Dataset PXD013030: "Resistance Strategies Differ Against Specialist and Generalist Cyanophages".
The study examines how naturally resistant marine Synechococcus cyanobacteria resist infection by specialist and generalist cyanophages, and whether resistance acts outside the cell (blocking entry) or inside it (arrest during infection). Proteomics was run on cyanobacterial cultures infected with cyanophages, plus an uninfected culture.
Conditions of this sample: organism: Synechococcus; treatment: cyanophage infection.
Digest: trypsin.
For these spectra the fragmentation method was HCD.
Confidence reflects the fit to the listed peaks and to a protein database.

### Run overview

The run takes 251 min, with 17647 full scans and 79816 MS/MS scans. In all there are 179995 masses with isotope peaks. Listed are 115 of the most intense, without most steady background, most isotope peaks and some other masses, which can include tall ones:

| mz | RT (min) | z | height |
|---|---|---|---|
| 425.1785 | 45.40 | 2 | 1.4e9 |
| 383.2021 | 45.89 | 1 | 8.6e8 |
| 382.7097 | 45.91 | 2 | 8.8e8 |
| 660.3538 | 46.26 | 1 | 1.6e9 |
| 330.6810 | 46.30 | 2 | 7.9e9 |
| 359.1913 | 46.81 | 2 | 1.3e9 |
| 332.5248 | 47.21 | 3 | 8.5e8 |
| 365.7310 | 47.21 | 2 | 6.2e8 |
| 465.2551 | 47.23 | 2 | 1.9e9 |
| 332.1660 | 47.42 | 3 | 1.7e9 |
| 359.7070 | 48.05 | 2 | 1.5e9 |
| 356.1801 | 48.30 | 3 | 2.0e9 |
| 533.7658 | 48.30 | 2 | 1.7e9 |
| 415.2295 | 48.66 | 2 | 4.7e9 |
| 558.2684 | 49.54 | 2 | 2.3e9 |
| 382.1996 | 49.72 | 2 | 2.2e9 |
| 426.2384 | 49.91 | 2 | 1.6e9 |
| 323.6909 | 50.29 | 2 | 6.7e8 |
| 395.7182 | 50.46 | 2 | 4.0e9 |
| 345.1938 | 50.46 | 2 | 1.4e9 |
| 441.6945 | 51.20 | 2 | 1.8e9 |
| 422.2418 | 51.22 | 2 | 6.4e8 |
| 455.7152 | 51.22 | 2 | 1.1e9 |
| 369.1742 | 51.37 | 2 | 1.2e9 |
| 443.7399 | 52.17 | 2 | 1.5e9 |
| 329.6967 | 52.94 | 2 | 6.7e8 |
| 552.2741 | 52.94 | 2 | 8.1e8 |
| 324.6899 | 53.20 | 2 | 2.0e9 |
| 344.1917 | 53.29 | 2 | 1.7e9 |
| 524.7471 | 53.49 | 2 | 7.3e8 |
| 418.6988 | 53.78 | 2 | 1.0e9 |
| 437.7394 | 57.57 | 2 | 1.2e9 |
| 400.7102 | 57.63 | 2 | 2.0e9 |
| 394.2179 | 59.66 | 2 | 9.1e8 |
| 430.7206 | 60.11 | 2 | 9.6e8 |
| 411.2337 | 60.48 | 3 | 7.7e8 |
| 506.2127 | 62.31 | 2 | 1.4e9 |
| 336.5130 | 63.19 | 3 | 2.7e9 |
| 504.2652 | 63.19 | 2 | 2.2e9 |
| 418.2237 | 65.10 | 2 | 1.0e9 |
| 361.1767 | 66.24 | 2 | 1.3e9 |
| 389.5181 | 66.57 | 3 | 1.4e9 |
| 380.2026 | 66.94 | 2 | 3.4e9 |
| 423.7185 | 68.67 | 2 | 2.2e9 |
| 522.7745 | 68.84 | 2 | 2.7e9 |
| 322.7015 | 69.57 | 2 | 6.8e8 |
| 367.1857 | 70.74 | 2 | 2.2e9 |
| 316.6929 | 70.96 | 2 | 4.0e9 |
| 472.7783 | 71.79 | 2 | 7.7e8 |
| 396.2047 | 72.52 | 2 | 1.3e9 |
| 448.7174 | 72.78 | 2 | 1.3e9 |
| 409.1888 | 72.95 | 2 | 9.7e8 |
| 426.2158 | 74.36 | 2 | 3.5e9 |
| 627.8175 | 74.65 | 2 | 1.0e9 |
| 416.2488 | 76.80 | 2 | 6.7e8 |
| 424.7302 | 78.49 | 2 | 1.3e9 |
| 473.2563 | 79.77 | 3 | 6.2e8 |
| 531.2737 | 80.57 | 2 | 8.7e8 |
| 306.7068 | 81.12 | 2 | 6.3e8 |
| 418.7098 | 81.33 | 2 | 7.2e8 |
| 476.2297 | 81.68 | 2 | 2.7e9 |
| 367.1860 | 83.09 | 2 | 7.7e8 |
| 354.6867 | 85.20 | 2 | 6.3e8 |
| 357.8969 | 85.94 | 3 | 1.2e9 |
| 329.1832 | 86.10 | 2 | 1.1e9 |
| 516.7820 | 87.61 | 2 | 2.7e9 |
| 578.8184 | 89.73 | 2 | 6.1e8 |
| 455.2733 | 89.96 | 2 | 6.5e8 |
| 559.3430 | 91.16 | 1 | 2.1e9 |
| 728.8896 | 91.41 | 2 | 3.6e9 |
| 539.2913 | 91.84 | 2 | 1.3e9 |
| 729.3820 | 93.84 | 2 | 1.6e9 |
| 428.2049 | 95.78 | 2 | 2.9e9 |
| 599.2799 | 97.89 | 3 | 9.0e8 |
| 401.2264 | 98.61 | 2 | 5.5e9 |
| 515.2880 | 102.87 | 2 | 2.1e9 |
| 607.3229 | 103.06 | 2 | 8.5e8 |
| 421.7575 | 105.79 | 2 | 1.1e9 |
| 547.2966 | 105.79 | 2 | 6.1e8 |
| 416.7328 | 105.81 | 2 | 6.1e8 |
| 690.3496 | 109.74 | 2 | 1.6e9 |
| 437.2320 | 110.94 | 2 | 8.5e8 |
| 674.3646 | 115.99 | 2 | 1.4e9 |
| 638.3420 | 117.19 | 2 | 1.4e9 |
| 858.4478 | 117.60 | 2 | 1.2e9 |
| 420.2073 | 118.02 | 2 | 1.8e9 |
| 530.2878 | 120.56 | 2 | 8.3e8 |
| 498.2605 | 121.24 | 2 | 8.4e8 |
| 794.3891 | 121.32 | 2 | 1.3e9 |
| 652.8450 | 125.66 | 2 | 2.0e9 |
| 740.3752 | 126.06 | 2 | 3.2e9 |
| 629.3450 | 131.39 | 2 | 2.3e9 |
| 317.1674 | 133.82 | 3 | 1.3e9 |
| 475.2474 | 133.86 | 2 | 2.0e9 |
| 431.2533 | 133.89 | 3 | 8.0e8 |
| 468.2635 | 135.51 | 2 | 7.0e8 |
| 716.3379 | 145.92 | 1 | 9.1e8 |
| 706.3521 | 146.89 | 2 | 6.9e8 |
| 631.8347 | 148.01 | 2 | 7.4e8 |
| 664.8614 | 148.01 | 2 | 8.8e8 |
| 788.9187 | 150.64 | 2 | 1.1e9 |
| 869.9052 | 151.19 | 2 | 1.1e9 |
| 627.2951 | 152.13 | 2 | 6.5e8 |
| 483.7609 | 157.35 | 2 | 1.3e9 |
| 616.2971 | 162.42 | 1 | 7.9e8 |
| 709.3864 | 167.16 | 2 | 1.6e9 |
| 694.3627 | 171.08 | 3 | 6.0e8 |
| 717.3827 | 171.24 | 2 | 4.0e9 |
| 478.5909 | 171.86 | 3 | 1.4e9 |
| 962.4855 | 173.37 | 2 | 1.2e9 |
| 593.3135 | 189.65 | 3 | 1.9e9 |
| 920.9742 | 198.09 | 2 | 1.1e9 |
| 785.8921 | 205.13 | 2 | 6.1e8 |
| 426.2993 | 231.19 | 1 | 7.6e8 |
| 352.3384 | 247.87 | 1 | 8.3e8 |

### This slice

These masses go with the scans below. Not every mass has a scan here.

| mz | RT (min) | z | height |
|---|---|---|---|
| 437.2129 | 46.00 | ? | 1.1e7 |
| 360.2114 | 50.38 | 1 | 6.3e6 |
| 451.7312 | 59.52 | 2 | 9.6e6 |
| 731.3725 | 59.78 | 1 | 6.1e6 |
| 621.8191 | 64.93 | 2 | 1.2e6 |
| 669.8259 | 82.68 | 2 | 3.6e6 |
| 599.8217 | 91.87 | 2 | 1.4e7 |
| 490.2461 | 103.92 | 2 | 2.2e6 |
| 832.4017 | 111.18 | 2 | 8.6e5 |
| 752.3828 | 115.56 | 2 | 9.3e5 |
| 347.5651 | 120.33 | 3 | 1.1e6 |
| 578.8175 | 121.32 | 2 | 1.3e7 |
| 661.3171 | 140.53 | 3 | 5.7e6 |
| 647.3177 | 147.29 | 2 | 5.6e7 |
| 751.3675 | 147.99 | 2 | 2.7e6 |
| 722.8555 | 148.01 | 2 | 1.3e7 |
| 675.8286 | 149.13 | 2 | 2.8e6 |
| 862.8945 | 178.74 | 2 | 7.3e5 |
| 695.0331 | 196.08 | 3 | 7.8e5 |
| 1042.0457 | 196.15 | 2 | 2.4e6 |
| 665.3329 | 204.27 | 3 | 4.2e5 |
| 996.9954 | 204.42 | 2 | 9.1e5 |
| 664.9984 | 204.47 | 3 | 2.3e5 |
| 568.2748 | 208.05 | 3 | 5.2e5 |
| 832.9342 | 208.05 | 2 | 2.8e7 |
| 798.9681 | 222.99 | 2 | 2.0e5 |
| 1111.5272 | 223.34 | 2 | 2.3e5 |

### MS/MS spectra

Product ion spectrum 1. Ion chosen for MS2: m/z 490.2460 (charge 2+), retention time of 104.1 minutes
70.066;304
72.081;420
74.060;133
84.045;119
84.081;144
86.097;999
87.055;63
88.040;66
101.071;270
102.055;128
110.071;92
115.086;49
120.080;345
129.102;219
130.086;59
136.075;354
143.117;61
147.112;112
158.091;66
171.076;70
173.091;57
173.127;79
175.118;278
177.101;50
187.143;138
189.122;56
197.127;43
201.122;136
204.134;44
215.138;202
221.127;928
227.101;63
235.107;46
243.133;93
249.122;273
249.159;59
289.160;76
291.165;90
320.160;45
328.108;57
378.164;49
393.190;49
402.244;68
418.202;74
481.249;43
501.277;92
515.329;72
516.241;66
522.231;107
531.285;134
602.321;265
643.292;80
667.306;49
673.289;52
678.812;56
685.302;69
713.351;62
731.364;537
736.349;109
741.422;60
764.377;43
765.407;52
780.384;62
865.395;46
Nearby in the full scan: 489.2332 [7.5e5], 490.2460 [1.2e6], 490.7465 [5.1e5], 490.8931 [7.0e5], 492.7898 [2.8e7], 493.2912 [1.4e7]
Sequence: TFEALQDR
Certainty: firm
Alternative assignments: none
What each peak is: 74.060 -> a(1) | 84.045 -> immonium E-H2O | 86.097 -> immonium L/I | 88.040 -> immonium D | 101.071 -> immonium Q | 102.055 -> immonium E | 120.080 -> immonium F | 158.091 -> y(1)-NH3 | 175.118 -> y(1) | 221.127 -> a(2) | 249.122 -> b(2) | 378.164 -> b(3) | 418.202 -> y(3) | 531.285 -> y(4) | 602.321 -> y(5) | 713.351 -> y(6)-H2O | 731.364 -> y(6)

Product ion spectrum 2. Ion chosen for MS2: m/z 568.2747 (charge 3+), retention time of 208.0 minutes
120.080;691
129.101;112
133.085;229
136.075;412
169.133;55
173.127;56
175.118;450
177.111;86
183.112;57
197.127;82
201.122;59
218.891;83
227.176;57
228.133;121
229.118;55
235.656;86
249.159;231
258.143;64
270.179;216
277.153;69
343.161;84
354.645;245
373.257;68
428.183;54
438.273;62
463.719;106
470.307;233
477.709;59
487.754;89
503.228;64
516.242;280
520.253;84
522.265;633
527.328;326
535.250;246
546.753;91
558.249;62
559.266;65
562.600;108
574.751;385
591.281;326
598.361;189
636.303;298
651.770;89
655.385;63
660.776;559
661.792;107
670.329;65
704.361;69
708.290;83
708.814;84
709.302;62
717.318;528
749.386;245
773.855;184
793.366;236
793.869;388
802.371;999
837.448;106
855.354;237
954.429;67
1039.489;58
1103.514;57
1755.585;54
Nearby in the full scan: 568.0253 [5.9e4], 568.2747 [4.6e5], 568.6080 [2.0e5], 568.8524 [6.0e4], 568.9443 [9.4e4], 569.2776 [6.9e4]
Sequence: VGLLGDDFVLNPSYR, carrying a calcium ion in place of two protons (+37.947 Da) at an undetermined site
Certainty: good
Alternative assignments: none
What each peak is: 120.080 -> immonium F | 129.101 -> a(2) | 136.075 -> immonium Y | 175.118 -> y(1) | 227.176 -> int. LL | 228.133 -> int. LN | 270.179 -> b(3) | 516.242 -> y(13)^3 | 522.265 -> y(4) | 535.250 -> y(14)^3 | 562.600 -> prec-NH3^3 | 574.751 -> y(9)^2 | 636.303 -> y(5) | 651.770 -> y(11)-H2O^2 | 660.776 -> y(11)^2 | 708.290 -> b(7) | 708.814 -> y(12)-NH3^2 | 717.318 -> y(12)^2 | 749.386 -> y(6) | 773.855 -> y(13)^2 | 793.366 -> y(14)-H2O^2 | 793.869 -> y(14)-NH3^2 | 802.371 -> y(14)^2 | 855.354 -> b(8) | 954.429 -> b(9)

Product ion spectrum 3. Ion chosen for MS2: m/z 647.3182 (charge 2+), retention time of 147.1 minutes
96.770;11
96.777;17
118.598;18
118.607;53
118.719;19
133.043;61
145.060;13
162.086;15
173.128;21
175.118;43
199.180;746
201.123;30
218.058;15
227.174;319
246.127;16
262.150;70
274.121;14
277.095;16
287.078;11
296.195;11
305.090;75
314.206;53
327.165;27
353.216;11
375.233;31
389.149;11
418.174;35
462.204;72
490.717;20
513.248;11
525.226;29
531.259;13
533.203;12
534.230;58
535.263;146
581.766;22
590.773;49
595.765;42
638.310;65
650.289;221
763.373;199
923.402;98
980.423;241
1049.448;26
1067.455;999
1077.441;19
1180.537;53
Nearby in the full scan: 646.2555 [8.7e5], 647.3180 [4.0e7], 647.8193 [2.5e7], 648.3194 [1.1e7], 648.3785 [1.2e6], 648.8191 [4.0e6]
Sequence: LLSGC[Carbamidomethyl]LDC[Carbamidomethyl]LSR
Certainty: firm
Alternative assignments: none
What each peak is: 133.043 -> immonium C(cam) | 145.060 -> int. SG | 173.128 -> int. LS-CO | 175.118 -> y(1) | 199.180 -> a(2) | 201.123 -> int. LS | 218.058 -> int. GC[Carbamidomethyl] | 227.174 -> b(2) | 246.127 -> int. C[Carbamidomethyl]L-CO | 262.150 -> y(2) | 274.121 -> int. C[Carbamidomethyl]L | 287.078 -> int. SGC[Carbamidomethyl]-H2O | 296.195 -> b(3)-H2O | 305.090 -> int. SGC[Carbamidomethyl] | 314.206 -> b(3) | 353.216 -> b(4)-H2O | 375.233 -> y(3) | 389.149 -> int. C[Carbamidomethyl]LD | 418.174 -> int. LSGC[Carbamidomethyl] | 462.204 -> y(7)^2 | 490.717 -> y(8)^2 | 513.248 -> b(5)-H2O | 525.226 -> y(9)-H2O^2 | 531.259 -> b(5) | 534.230 -> y(9)^2 | 535.263 -> y(4) | 581.766 -> y(10)-H2O^2 | 590.773 -> y(10)^2 | 638.310 -> prec-H2O^2 | 650.289 -> y(5) | 763.373 -> y(6) | 923.402 -> y(7) | 980.423 -> y(8) | 1049.448 -> y(9)-H2O | 1067.455 -> y(9) | 1180.537 -> y(10)

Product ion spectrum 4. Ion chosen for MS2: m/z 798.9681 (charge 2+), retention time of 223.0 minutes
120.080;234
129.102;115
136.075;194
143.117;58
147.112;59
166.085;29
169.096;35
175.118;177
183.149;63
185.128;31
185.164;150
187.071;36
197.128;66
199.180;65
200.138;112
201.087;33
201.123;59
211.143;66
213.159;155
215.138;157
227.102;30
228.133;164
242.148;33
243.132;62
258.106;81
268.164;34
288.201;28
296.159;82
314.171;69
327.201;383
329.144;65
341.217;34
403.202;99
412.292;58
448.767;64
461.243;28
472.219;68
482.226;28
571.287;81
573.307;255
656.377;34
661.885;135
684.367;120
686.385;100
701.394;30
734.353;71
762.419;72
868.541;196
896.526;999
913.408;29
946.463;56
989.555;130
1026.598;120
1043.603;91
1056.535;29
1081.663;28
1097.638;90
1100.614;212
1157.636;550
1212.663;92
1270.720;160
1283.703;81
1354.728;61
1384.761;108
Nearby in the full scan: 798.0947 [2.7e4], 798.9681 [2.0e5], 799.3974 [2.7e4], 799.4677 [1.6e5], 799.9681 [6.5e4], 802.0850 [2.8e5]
Sequence: VLNLGGFPLIGINNR
Certainty: good
Alternative assignments: none
What each peak is: 120.080 -> immonium F | 175.118 -> y(1) | 183.149 -> int. PL-CO | 185.164 -> a(2) | 200.138 -> int. LN-CO | 211.143 -> int. PL | 213.159 -> b(2) | 228.133 -> int. LN | 327.201 -> b(3) | 341.217 -> int. LNL | 403.202 -> y(3) | 448.767 -> y(8)^2 | 573.307 -> y(5) | 684.367 -> b(7)-NH3 | 686.385 -> y(6) | 701.394 -> b(7) | 896.526 -> y(8) | 1043.603 -> y(9) | 1100.614 -> y(10) | 1157.636 -> y(11) | 1270.720 -> y(12) | 1384.761 -> y(13)

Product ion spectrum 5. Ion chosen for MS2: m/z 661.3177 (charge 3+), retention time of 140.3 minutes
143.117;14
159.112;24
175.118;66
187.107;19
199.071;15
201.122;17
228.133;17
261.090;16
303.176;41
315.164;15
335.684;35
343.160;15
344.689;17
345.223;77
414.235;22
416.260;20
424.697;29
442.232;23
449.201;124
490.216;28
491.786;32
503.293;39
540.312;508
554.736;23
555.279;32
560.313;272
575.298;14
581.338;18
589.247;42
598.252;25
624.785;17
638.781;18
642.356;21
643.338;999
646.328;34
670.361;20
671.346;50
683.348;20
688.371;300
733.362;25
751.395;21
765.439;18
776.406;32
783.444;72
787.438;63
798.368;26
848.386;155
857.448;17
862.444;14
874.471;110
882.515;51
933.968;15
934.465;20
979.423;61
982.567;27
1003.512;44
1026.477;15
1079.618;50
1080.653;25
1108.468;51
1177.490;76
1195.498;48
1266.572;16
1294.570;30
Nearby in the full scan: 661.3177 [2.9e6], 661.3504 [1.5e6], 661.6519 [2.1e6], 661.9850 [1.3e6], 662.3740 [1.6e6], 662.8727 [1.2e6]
Sequence: SRFPSASDMESVQGSIQR
Certainty: firm
Alternative assignments: none
What each peak is: 159.112 -> int. SV-CO | 175.118 -> y(1) | 187.107 -> int. SV | 201.122 -> int. SI | 228.133 -> int. VQ | 261.090 -> int. ME | 303.176 -> y(2) | 315.164 -> int. SVQ | 335.684 -> y(6)-H2O^2 | 343.160 -> int. PSAS | 344.689 -> y(6)^2 | 416.260 -> y(3) | 424.697 -> b(8)^2 | 490.216 -> b(9)^2 | 503.293 -> y(4) | 554.736 -> b(10)^2 | 560.313 -> y(5) | 589.247 -> b(11)-H2O^2 | 598.252 -> b(11)^2 | 638.781 -> b(12)-H2O^2 | 646.328 -> b(6) | 670.361 -> y(6)-H2O | 671.346 -> y(6)-NH3 | 688.371 -> y(6) | 733.362 -> b(7) | 787.438 -> y(7) | 848.386 -> b(8) | 857.448 -> y(8)-NH3 | 874.471 -> y(8) | 979.423 -> b(9) | 1003.512 -> y(9) | 1108.468 -> b(10) | 1177.490 -> b(11)-H2O | 1195.498 -> b(11) | 1266.572 -> a(12) | 1294.570 -> b(12)

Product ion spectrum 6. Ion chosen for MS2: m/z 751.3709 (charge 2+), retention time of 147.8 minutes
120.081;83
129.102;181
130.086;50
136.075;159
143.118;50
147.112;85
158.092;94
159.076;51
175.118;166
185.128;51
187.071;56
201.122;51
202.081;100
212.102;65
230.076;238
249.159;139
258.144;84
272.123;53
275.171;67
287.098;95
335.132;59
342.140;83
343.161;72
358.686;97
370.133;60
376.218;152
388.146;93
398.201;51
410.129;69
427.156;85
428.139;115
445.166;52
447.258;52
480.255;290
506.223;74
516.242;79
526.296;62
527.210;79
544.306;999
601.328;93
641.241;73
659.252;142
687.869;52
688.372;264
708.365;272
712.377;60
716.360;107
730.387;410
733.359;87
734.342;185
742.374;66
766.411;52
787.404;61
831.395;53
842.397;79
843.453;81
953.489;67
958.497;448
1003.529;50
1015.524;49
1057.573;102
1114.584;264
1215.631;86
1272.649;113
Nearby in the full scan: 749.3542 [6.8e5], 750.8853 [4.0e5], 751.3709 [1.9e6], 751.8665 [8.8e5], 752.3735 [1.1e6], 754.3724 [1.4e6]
Sequence: [Carbamidomethyl]-GDGTGVDIWPATQK
Certainty: tentative
Alternative assignments: GD[Carbamidomethyl]GTGVDIWPATQK (speculative)
The doubt is over which residue is modified.
What each peak is for the leading candidate: 129.102 -> y(1)-H2O | 130.086 -> y(1)-NH3 | 147.112 -> y(1) | 159.076 -> int. GT | 202.081 -> a(2) | 230.076 -> b(2) | 258.144 -> y(2)-NH3 | 272.123 -> int. GVD | 275.171 -> y(2) | 287.098 -> b(3) | 370.133 -> b(4)-H2O | 376.218 -> y(3) | 388.146 -> b(4) | 398.201 -> int. PATQ | 427.156 -> b(5)-H2O | 445.166 -> b(5) | 447.258 -> y(4) | 526.296 -> y(5)-H2O | 544.306 -> y(5) | 712.377 -> y(6)-H2O | 730.387 -> y(6) | 958.497 -> y(8) | 1057.573 -> y(9) | 1114.584 -> y(10) | 1215.631 -> y(11) | 1272.649 -> y(12)

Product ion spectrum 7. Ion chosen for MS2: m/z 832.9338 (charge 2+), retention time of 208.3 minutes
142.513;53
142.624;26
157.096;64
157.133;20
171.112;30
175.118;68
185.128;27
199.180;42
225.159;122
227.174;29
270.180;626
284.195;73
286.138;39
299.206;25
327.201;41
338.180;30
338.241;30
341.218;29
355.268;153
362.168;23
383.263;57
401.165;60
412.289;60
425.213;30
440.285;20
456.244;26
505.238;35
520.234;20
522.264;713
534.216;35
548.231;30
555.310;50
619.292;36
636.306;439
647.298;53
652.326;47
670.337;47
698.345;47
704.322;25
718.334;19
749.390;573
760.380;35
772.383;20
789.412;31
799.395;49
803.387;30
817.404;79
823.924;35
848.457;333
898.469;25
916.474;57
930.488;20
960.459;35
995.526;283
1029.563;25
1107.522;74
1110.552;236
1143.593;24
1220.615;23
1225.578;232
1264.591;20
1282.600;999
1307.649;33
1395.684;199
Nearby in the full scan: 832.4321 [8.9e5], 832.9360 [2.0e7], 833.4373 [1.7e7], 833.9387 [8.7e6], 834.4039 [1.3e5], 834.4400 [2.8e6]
Relative to scan 2, the neutral mass is about 37.95 Da lighter. The peaks in common include scan 2's b(3), y(1), y(4), y(5) and y(6). Shifted by that mass, divided by the ion's charge: that scan's b(7) to 670.337, b(8) to 817.404, b(9) to 916.474, y(12)^2 to 698.345.
Sequence: VGLLGDDFVLNPSYR
Certainty: firm
Alternative assignments: none
What each peak is: 157.096 -> b(2) | 171.112 -> int. GL | 175.118 -> y(1) | 199.180 -> int. LL-CO | 227.174 -> int. LL | 270.180 -> b(3) | 284.195 -> int. GLL | 286.138 -> int. LGD | 327.201 -> int. VLN | 338.180 -> y(2) | 341.218 -> int. GLLG | 355.268 -> a(4) | 362.168 -> int. DFV | 383.263 -> b(4) | 401.165 -> int. LGDD | 412.289 -> a(5) | 425.213 -> y(3) | 440.285 -> b(5) | 505.238 -> y(4)-NH3 | 522.264 -> y(4) | 555.310 -> b(6) | 636.306 -> y(5) | 652.326 -> b(7)-H2O | 670.337 -> b(7) | 698.345 -> y(12)^2 | 749.390 -> y(6) | 789.412 -> a(8) | 799.395 -> b(8)-H2O | 817.404 -> b(8) | 823.924 -> prec-H2O^2 | 848.457 -> y(7) | 898.469 -> b(9)-H2O | 916.474 -> b(9) | 995.526 -> y(8) | 1029.563 -> b(10) | 1110.552 -> y(9) | 1143.593 -> b(11) | 1225.578 -> y(10) | 1264.591 -> y(11)-H2O | 1282.600 -> y(11) | 1395.684 -> y(12)

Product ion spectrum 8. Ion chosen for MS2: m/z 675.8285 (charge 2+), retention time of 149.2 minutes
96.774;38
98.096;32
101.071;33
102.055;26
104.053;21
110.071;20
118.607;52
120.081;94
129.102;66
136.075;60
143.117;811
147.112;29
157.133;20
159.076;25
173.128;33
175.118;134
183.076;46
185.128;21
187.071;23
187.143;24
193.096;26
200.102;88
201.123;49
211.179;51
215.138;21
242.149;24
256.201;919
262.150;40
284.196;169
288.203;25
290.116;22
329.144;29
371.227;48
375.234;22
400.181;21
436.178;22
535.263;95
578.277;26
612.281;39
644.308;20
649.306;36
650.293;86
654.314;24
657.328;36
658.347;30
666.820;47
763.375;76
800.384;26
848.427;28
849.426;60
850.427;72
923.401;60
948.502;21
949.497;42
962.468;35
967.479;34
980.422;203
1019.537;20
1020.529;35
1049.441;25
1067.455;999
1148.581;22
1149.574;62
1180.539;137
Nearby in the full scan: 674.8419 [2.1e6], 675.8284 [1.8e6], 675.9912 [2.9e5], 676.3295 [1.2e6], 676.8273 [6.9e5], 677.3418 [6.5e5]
Relative to scan 3, this peptide measures about 57.02 Da heavier. Recurring here: scan 3's y(3), y(4), y(5), y(6), y(7), y(8), y(9) and y(10). Moved by the same mass: scan 3's b(2) to 284.196, b(3) to 371.227.
Sequence: [Carbamidomethyl]-LLSGC[Carbamidomethyl]LDC[Carbamidomethyl]LSR
Certainty: good
Alternative assignments: none
What each peak is: 143.117 -> a(1) | 173.128 -> int. LS-CO | 175.118 -> y(1) | 201.123 -> int. LS | 256.201 -> a(2) | 262.150 -> y(2) | 284.196 -> b(2) | 371.227 -> b(3) | 375.234 -> y(3) | 535.263 -> y(4) | 650.293 -> y(5) | 666.820 -> prec-H2O^2 | 763.375 -> y(6) | 923.401 -> y(7) | 980.422 -> y(8) | 1049.441 -> y(9)-H2O | 1067.455 -> y(9) | 1180.539 -> y(10)

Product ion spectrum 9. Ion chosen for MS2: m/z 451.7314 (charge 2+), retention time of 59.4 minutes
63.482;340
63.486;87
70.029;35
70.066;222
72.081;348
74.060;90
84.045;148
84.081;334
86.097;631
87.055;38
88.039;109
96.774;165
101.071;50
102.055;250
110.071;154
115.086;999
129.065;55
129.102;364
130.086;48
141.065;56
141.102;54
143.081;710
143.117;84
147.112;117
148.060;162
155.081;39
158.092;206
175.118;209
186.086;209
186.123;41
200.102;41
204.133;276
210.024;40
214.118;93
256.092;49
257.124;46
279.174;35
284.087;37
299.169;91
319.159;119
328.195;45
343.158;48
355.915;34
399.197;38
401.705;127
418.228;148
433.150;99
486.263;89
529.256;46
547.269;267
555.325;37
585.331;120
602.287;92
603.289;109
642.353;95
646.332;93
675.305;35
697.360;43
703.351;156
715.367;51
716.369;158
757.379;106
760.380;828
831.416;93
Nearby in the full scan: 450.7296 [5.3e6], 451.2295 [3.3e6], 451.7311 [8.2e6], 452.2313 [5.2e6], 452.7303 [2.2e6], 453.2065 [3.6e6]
Sequence: AAGGVEVDGK
Certainty: firm
Alternative assignments: none
What each peak is: 72.081 -> immonium V | 84.045 -> immonium E-H2O | 84.081 -> immonium K-NH3 | 88.039 -> immonium D | 101.071 -> int. AG-CO | 102.055 -> immonium E | 115.086 -> a(2) | 129.065 -> int. AG | 129.102 -> y(1)-H2O | 130.086 -> y(1)-NH3 | 143.081 -> b(2) | 147.112 -> y(1) | 186.086 -> int. AGG | 186.123 -> y(2)-H2O | 200.102 -> b(3) | 204.133 -> y(2) | 214.118 -> int. GGV | 257.124 -> b(4) | 319.159 -> y(3) | 343.158 -> int. GGVE | 418.228 -> y(4) | 529.256 -> y(5)-H2O | 547.269 -> y(5) | 646.332 -> y(6) | 703.351 -> y(7) | 760.380 -> y(8) | 831.416 -> y(9)

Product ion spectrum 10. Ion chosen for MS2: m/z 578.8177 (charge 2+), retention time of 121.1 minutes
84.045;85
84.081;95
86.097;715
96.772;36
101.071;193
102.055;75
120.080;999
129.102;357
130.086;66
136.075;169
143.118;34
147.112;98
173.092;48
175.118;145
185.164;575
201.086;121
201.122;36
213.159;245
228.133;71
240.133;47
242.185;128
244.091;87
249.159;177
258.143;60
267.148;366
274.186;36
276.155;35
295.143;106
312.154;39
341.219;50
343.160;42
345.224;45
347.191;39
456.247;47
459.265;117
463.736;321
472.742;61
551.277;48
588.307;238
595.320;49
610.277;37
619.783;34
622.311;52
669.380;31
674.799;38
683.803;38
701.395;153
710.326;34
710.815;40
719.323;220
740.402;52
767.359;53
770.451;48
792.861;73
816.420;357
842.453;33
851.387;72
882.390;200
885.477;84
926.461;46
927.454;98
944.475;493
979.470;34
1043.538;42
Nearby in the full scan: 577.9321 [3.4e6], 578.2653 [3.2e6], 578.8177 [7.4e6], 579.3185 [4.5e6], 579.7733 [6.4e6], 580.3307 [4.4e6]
Sequence: IVQDIENAVR
Certainty: firm
Alternative assignments: none
What each peak is: 84.045 -> immonium E-H2O | 86.097 -> immonium L/I | 101.071 -> immonium Q | 102.055 -> immonium E | 175.118 -> y(1) | 185.164 -> a(2) | 213.159 -> b(2) | 228.133 -> int. VQ | 244.091 -> int. QD | 274.186 -> y(2) | 341.219 -> b(3) | 343.160 -> int. VQD | 345.224 -> y(3) | 456.247 -> b(4) | 459.265 -> y(4) | 463.736 -> y(8)-H2O^2 | 472.742 -> y(8)^2 | 588.307 -> y(5) | 701.395 -> y(6) | 816.420 -> y(7) | 926.461 -> y(8)-H2O | 927.454 -> y(8)-NH3 | 944.475 -> y(8) | 1043.538 -> y(9)

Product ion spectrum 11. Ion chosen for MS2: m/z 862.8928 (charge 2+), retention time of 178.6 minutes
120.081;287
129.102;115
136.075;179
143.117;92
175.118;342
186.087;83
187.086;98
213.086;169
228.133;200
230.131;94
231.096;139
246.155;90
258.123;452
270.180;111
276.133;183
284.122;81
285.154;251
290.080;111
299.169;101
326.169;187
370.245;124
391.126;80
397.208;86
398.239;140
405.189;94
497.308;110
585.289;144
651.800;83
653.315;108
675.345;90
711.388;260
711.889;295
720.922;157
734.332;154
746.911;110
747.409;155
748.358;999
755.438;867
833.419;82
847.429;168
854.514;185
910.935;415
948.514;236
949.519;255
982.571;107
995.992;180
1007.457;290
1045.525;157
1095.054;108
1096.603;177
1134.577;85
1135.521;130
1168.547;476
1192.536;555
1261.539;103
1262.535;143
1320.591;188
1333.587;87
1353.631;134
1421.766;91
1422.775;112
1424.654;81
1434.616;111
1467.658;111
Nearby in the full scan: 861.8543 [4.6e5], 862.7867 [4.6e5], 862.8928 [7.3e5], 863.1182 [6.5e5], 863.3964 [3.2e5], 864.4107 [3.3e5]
Sequence: AWFQGQC[Carbamidomethyl]VPFEEAR
Certainty: firm
Alternative assignments: none
What each peak is: 120.081 -> immonium F | 175.118 -> y(1) | 230.131 -> a(2) | 246.155 -> y(2) | 258.123 -> b(2) | 405.189 -> b(3) | 651.800 -> y(11)-H2O^2 | 734.332 -> y(12)^2 | 748.358 -> y(6) | 847.429 -> y(7) | 1007.457 -> y(8) | 1135.521 -> y(9) | 1192.536 -> y(10) | 1320.591 -> y(11) | 1467.658 -> y(12)

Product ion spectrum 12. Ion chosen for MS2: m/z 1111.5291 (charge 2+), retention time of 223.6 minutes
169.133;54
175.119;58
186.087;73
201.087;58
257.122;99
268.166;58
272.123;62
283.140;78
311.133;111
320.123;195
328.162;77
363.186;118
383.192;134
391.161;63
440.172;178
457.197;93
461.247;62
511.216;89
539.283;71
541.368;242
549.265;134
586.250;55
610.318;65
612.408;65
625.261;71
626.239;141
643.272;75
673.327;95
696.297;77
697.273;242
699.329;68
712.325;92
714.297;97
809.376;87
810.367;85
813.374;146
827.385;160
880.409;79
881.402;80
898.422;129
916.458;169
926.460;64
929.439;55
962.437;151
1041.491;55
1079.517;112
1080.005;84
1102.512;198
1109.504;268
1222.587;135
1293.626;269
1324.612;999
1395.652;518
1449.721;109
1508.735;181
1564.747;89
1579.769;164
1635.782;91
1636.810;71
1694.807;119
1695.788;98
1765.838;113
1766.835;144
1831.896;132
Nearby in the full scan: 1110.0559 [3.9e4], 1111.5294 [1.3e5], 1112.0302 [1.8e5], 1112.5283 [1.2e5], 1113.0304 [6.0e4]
Sequence: QGAAEADALAPWDITYWSEK
Certainty: good
Alternative assignments: none
What each peak is: 186.087 -> b(2) | 201.087 -> int. AE | 257.122 -> b(3) | 272.123 -> int. AAE | 311.133 -> b(4)-NH3 | 328.162 -> b(4) | 363.186 -> y(3) | 440.172 -> b(5)-NH3 | 457.197 -> b(5) | 511.216 -> b(6)-NH3 | 549.265 -> y(4) | 625.261 -> b(7)-H2O | 626.239 -> b(7)-NH3 | 643.272 -> b(7) | 696.297 -> b(8)-H2O | 697.273 -> b(8)-NH3 | 712.325 -> y(5) | 714.297 -> b(8) | 809.376 -> b(9)-H2O | 810.367 -> b(9)-NH3 | 813.374 -> y(6) | 827.385 -> b(9) | 880.409 -> b(10)-H2O | 881.402 -> b(10)-NH3 | 898.422 -> b(10) | 926.460 -> y(7) | 1041.491 -> y(8) | 1102.512 -> prec-H2O^2 | 1324.612 -> y(10) | 1395.652 -> y(11) | 1508.735 -> y(12) | 1579.769 -> y(13) | 1694.807 -> y(14) | 1765.838 -> y(15) | 1766.835 -> y(15) 13C

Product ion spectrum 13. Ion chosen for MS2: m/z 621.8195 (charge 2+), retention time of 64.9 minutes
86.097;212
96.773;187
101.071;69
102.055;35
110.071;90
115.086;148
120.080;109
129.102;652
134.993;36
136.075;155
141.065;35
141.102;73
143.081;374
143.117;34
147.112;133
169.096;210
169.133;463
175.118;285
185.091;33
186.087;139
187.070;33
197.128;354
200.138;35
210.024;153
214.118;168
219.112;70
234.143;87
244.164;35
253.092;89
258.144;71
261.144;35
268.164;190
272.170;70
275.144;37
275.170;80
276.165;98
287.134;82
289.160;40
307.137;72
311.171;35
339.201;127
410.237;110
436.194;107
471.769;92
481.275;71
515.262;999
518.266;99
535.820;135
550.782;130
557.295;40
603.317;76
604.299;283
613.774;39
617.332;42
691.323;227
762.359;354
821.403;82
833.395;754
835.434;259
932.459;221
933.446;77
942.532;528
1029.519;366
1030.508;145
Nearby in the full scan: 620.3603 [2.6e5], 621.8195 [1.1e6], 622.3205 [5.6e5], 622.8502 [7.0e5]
Sequence: AAAPVAASAEEQK
Certainty: firm
Alternative assignments: none
What each peak is: 101.071 -> immonium Q | 102.055 -> immonium E | 115.086 -> a(2) | 129.102 -> y(1)-H2O | 141.102 -> int. AP-CO | 143.081 -> b(2) | 147.112 -> y(1) | 169.096 -> int. AP | 169.133 -> int. PV-CO | 197.128 -> int. PV | 214.118 -> b(3) | 258.144 -> y(2)-NH3 | 268.164 -> int. APV | 275.170 -> y(2) | 311.171 -> b(4) | 339.201 -> int. AAPV | 410.237 -> b(5) | 481.275 -> b(6) | 515.262 -> y(10)^2 | 550.782 -> y(11)^2 | 604.299 -> y(5) | 691.323 -> y(6) | 762.359 -> y(7) | 821.403 -> b(10)-H2O | 833.395 -> y(8) | 932.459 -> y(9) | 1029.519 -> y(10)

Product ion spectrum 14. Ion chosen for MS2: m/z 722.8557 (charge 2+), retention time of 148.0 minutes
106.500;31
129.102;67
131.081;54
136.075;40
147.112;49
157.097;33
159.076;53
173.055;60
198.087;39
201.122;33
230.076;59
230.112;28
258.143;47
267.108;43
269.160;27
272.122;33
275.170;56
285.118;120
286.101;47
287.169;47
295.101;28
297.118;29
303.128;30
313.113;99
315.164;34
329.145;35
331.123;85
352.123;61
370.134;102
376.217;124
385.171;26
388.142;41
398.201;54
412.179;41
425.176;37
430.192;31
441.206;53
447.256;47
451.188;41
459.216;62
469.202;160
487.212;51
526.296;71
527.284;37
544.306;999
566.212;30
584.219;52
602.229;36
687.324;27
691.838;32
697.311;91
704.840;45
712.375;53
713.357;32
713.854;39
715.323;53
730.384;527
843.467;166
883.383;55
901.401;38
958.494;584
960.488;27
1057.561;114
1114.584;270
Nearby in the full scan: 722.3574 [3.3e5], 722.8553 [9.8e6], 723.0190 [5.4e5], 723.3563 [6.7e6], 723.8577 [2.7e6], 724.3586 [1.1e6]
Sequence: GDGTGVDIWPATQK
Certainty: firm
Alternative assignments: none
What each peak is: 129.102 -> y(1)-H2O | 131.081 -> int. GT-CO | 147.112 -> y(1) | 157.097 -> int. GV | 159.076 -> int. GT | 173.055 -> b(2) | 230.076 -> b(3) | 230.112 -> int. TQ | 258.143 -> y(2)-NH3 | 272.122 -> int. GVD | 275.170 -> y(2) | 303.128 -> a(4) | 313.113 -> b(4)-H2O | 315.164 -> int. GTGV | 331.123 -> b(4) | 370.134 -> b(5)-H2O | 376.217 -> y(3) | 388.142 -> b(5) | 398.201 -> int. PATQ | 447.256 -> y(4) | 459.216 -> a(6) | 469.202 -> b(6)-H2O | 487.212 -> b(6) | 526.296 -> y(5)-H2O | 527.284 -> y(5)-NH3 | 544.306 -> y(5) | 687.324 -> a(8) | 697.311 -> b(8)-H2O | 712.375 -> y(6)-H2O | 713.357 -> y(6)-NH3 | 713.854 -> prec-H2O^2 | 715.323 -> b(8) | 730.384 -> y(6) | 843.467 -> y(7) | 883.383 -> b(9)-H2O | 901.401 -> b(9) | 958.494 -> y(8) | 1057.561 -> y(9) | 1114.584 -> y(10)

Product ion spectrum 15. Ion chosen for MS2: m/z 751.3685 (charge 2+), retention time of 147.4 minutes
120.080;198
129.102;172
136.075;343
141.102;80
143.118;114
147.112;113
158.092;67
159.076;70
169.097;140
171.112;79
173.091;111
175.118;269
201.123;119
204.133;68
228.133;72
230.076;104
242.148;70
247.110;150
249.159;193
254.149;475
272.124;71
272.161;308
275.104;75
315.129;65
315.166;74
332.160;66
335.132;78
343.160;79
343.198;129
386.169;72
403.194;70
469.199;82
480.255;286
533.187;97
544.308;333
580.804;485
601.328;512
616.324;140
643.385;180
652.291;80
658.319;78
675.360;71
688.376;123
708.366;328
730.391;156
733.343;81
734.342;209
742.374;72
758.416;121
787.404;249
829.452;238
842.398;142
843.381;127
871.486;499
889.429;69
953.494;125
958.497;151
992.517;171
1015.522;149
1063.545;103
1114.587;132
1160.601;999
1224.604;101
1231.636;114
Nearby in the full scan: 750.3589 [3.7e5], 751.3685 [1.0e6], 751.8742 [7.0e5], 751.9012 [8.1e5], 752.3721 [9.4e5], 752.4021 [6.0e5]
Sequence: [Carbamidomethyl]-GDGTGVDIWPATQK
Certainty: speculative
Alternative assignments: GDGTGVDIWPATQK[Carbamidomethyl] (speculative)
The doubt is over which residue is modified.
What each peak is for the leading candidate: 129.102 -> y(1)-H2O | 147.112 -> y(1) | 230.076 -> b(2) | 544.308 -> y(5) | 730.391 -> y(6) | 958.497 -> y(8) | 1114.587 -> y(10)

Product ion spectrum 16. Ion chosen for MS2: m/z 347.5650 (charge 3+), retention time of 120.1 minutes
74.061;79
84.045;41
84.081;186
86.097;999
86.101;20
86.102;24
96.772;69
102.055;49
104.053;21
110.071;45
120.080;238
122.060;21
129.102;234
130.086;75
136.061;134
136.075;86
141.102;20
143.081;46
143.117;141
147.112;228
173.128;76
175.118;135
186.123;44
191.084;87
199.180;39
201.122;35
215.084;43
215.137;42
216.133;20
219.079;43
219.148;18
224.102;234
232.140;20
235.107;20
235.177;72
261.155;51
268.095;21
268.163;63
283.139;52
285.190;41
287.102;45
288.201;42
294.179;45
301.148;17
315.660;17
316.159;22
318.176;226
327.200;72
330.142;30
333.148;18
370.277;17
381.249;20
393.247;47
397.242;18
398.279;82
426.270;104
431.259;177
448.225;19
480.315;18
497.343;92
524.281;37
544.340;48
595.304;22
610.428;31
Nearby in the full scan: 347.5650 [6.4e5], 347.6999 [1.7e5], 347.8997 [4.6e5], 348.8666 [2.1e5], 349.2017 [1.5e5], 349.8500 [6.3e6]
Sequence: VK[Carbamidomethyl]LVLIGNK
Certainty: tentative
Alternative assignments: [Carbamidomethyl]-VKLVLIGNK (speculative)
The doubt is over which residue is modified.
What each peak is for the leading candidate: 74.061 -> y(1)^2 | 84.081 -> immonium K-NH3 | 86.097 -> immonium L/I | 129.102 -> y(1)-H2O | 130.086 -> y(1)-NH3 | 147.112 -> y(1) | 216.133 -> y(4)^2 | 261.155 -> y(2) | 268.163 -> b(2)-NH3 | 285.190 -> b(2) | 301.148 -> y(3)-NH3 | 318.176 -> y(3) | 370.277 -> a(3) | 381.249 -> b(3)-NH3 | 398.279 -> b(3) | 431.259 -> y(4) | 480.315 -> b(4)-NH3 | 497.343 -> b(4) | 544.340 -> y(5) | 610.428 -> b(5)

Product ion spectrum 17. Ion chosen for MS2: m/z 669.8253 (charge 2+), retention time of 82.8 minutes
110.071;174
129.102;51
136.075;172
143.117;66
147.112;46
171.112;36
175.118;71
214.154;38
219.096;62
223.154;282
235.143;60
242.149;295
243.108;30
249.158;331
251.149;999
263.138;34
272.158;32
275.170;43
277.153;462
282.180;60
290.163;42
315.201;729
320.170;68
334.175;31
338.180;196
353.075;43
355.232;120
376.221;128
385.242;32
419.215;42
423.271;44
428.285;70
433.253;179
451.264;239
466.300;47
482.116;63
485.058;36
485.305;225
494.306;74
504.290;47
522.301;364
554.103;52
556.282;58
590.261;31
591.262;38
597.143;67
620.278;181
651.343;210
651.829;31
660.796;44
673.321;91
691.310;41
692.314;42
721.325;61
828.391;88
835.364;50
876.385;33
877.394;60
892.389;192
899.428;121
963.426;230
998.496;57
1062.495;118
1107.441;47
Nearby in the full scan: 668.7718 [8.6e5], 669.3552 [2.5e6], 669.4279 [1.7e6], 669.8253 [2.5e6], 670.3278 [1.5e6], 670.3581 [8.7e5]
Sequence: LYVAGNTPNSM[Oxidation]R
Certainty: firm
Alternative assignments: none
What each peak is: 136.075 -> immonium Y | 175.118 -> y(1) | 243.108 -> int. AGN | 249.158 -> a(2) | 277.153 -> b(2) | 334.175 -> int. YVA | 376.221 -> b(3) | 556.282 -> y(5)-CH4SO | 620.278 -> y(5) | 721.325 -> y(6) | 828.391 -> y(8)-CH4SO | 835.364 -> y(7) | 892.389 -> y(8) | 899.428 -> y(9)-CH4SO | 963.426 -> y(9) | 998.496 -> y(10)-CH4SO | 1062.495 -> y(10)

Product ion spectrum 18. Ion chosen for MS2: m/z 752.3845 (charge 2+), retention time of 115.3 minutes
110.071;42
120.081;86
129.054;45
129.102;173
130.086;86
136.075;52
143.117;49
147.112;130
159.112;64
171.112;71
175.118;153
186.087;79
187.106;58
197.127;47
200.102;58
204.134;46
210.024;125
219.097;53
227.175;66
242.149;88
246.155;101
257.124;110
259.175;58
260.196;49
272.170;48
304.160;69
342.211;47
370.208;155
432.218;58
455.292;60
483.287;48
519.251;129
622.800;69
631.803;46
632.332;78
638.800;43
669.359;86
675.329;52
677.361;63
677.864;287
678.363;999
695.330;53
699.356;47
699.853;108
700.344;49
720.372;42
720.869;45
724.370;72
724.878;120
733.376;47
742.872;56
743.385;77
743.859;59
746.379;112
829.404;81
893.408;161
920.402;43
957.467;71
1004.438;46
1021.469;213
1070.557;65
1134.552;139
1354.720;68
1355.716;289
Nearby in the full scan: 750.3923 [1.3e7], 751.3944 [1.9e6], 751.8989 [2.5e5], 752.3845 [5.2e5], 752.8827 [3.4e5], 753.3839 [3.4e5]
Sequence: IGAQLQM[Oxidation]NLSGEAR
Certainty: firm
Alternative assignments: none
What each peak is: 143.117 -> a(2) | 171.112 -> b(2) | 175.118 -> y(1) | 242.149 -> b(3) | 246.155 -> y(2) | 257.124 -> int. GAQ | 342.211 -> a(4) | 370.208 -> b(4) | 432.218 -> y(4) | 455.292 -> a(5) | 483.287 -> b(5) | 519.251 -> y(5) | 622.800 -> y(11)-H2O^2 | 631.803 -> y(11)^2 | 632.332 -> y(6) | 743.859 -> prec-NH3^2 | 746.379 -> y(7) | 893.408 -> y(8) | 957.467 -> y(9)-CH4SO | 1004.438 -> y(9)-NH3 | 1021.469 -> y(9) | 1070.557 -> y(10)-CH4SO | 1134.552 -> y(10)

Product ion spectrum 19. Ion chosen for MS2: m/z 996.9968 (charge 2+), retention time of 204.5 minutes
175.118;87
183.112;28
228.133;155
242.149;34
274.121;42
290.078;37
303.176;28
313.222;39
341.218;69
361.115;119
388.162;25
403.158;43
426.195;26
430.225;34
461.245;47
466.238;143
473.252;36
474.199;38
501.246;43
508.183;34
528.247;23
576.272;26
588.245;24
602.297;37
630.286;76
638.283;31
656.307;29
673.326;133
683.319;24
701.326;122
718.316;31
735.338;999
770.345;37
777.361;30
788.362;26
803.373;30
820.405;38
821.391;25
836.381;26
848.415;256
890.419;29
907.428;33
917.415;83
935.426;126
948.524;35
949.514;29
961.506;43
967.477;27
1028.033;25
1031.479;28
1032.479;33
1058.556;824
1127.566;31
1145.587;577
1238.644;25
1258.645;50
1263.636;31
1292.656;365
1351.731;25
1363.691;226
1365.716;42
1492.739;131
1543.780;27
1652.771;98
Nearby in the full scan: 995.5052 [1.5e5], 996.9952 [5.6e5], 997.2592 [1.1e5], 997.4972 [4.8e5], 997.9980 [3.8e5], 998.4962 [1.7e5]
Sequence: AGVLC[Carbamidomethyl]EAFSPILPGDYQR
Certainty: firm
Alternative assignments: none
What each peak is: 175.118 -> y(1) | 228.133 -> b(3) | 274.121 -> int. LC[Carbamidomethyl] | 290.078 -> int. C[Carbamidomethyl]E | 303.176 -> y(2) | 313.222 -> a(4) | 341.218 -> b(4) | 361.115 -> int. C[Carbamidomethyl]EA | 466.238 -> y(3) | 473.252 -> a(5) | 474.199 -> int. LC[Carbamidomethyl]EA | 501.246 -> b(5) | 508.183 -> int. C[Carbamidomethyl]EAF | 602.297 -> a(6) | 630.286 -> b(6) | 638.283 -> y(5) | 673.326 -> a(7) | 683.319 -> b(7)-H2O | 701.326 -> b(7) | 718.316 -> y(6)-NH3 | 735.338 -> y(6) | 848.415 -> y(7) | 907.428 -> a(9) | 917.415 -> b(9)-H2O | 935.426 -> b(9) | 961.506 -> y(8) | 1032.479 -> b(10) | 1058.556 -> y(9) | 1258.645 -> b(12) | 1292.656 -> y(11) | 1363.691 -> y(12) | 1492.739 -> y(13) | 1652.771 -> y(14)

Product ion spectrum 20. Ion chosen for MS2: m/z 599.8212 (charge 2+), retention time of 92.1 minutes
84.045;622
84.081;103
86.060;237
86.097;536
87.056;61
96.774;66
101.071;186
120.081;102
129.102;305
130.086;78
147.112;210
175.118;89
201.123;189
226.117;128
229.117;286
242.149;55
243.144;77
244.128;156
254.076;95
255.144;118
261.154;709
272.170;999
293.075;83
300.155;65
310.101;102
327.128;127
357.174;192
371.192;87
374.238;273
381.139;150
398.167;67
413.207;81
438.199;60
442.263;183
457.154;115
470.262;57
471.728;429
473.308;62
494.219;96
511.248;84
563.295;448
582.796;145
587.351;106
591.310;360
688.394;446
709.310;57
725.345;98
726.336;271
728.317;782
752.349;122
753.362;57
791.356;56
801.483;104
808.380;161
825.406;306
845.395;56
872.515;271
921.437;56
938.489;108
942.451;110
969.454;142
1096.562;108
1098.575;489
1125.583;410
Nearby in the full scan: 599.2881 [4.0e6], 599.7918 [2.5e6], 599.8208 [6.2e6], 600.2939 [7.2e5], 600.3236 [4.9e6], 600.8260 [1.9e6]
Sequence: not identified

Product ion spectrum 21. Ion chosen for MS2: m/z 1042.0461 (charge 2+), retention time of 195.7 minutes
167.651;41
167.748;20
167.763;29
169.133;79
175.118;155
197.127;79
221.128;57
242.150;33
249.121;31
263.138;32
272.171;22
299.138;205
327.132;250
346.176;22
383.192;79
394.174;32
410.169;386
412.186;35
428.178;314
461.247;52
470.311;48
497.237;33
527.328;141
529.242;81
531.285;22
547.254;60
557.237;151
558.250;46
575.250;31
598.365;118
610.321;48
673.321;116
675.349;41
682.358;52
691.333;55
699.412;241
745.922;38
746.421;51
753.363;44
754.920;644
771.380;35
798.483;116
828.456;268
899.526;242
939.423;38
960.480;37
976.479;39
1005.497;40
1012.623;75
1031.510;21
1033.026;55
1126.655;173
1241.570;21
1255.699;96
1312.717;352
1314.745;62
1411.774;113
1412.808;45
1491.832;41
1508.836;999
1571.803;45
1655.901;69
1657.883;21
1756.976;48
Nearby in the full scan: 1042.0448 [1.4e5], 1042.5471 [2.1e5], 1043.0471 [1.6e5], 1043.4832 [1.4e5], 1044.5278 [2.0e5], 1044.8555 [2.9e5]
Sequence: YYTFPVGENLTVTAGPVVR
Certainty: firm
Alternative assignments: none
What each peak is: 169.133 -> int. PV-CO | 175.118 -> y(1) | 197.127 -> int. PV | 221.128 -> int. TF-CO | 249.121 -> int. TF | 299.138 -> a(2) | 327.132 -> b(2) | 346.176 -> int. TFP | 383.192 -> int. PVGE | 394.174 -> int. YTF-H2O | 410.169 -> b(3)-H2O | 412.186 -> int. YTF | 428.178 -> b(3) | 470.311 -> y(4) | 497.237 -> int. PVGEN | 527.328 -> y(5) | 547.254 -> a(4) | 557.237 -> b(4)-H2O | 575.250 -> b(4) | 598.365 -> y(6) | 610.321 -> int. PVGENL | 699.412 -> y(7) | 745.922 -> y(15)-H2O^2 | 746.421 -> y(15)-H2O^2 13C | 753.363 -> b(6)-H2O | 754.920 -> y(15)^2 | 798.483 -> y(8) | 828.456 -> y(16)^2 | 899.526 -> y(9) | 939.423 -> b(8)-H2O | 1012.623 -> y(10) | 1033.026 -> prec-H2O^2 | 1126.655 -> y(11) | 1255.699 -> y(12) | 1312.717 -> y(13) | 1411.774 -> y(14) | 1508.836 -> y(15) | 1655.901 -> y(16)

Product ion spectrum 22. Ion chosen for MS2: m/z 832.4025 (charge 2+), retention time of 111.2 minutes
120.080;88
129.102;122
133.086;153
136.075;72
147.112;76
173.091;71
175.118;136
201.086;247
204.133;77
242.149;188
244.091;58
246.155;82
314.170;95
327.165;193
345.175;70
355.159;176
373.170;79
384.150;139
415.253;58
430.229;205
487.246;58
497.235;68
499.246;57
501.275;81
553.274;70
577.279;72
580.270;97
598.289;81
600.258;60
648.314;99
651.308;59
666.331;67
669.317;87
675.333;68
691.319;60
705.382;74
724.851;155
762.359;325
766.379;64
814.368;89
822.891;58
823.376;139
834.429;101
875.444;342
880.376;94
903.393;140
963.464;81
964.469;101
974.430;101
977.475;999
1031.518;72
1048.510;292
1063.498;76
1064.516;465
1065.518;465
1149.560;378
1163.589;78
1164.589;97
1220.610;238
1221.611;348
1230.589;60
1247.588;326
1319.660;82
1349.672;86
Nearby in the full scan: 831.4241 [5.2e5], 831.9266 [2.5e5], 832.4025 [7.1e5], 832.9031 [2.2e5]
Sequence: ENTGLTAPNGGVYTNR
Certainty: firm
Alternative assignments: none
What each peak is: 136.075 -> immonium Y | 175.118 -> y(1) | 244.091 -> b(2) | 384.150 -> b(4)-H2O | 497.235 -> b(5)-H2O | 553.274 -> y(4) | 669.317 -> b(7)-H2O | 766.379 -> y(7) | 977.475 -> y(9) | 1048.510 -> y(10) | 1149.560 -> y(11) | 1319.660 -> y(13)

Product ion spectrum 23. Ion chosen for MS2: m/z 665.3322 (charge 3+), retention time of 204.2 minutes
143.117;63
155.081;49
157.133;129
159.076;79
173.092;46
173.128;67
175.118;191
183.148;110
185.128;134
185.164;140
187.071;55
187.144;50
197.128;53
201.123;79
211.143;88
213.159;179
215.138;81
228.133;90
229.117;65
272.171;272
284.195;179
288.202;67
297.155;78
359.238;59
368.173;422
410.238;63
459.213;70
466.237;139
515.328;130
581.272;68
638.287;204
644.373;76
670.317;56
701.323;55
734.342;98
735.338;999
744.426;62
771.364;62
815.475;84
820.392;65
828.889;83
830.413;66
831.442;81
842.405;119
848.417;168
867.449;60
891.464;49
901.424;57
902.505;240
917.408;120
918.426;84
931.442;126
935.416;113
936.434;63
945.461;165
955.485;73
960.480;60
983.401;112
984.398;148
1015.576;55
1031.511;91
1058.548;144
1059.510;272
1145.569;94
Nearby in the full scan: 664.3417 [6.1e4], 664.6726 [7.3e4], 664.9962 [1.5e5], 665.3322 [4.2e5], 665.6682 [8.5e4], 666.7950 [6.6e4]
Sequence: AGVLC[Carbamidomethyl]EAFSPILPGDYQR at M+1
Certainty: firm
Alternative assignments: none
What each peak is: 175.118 -> y(1) | 228.133 -> b(3) | 368.173 -> y(6)^2 | 466.237 -> y(3) | 581.272 -> y(4) | 638.287 -> y(5) | 701.323 -> b(7) | 735.338 -> y(6) | 830.413 -> y(7)-H2O | 848.417 -> y(7) | 917.408 -> b(9)-H2O | 935.416 -> b(9) | 1058.548 -> y(9) | 1145.569 -> b(11)

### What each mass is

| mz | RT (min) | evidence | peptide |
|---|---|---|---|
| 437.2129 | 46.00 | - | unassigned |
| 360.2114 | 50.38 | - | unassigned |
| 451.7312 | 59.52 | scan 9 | AAGGVEVDGK |
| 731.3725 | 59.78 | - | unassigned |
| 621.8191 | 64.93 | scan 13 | AAAPVAASAEEQK |
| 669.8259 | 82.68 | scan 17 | LYVAGNTPNSM[Oxidation]R |
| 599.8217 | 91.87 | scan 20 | unassigned |
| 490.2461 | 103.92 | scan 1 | TFEALQDR |
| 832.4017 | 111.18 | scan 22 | ENTGLTAPNGGVYTNR |
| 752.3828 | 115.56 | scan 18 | IGAQLQM[Oxidation]NLSGEAR |
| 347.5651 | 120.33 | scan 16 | VK[Carbamidomethyl]LVLIGNK (only a guess) |
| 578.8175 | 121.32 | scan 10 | IVQDIENAVR |
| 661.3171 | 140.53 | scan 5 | SRFPSASDMESVQGSIQR |
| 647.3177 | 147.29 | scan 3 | LLSGC[Carbamidomethyl]LDC[Carbamidomethyl]LSR |
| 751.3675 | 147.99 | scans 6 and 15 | [Carbamidomethyl]-GDGTGVDIWPATQK (uncertain) |
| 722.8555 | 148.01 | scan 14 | GDGTGVDIWPATQK |
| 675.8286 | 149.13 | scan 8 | [Carbamidomethyl]-LLSGC[Carbamidomethyl]LDC[Carbamidomethyl]LSR |
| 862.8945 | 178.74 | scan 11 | AWFQGQC[Carbamidomethyl]VPFEEAR |
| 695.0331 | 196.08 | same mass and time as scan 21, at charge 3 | YYTFPVGENLTVTAGPVVR |
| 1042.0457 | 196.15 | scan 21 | YYTFPVGENLTVTAGPVVR |
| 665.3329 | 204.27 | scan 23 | AGVLC[Carbamidomethyl]EAFSPILPGDYQR at M+1 |
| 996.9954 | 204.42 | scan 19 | AGVLC[Carbamidomethyl]EAFSPILPGDYQR |
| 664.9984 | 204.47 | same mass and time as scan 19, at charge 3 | AGVLC[Carbamidomethyl]EAFSPILPGDYQR |
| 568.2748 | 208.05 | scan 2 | VGLLGDDFVLNPSYR with a calcium ion in place of two protons (+37.947 Da); the site is not settled |
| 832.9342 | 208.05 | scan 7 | VGLLGDDFVLNPSYR |
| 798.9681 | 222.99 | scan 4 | VLNLGGFPLIGINNR |
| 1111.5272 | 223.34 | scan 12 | QGAAEADALAPWDITYWSEK |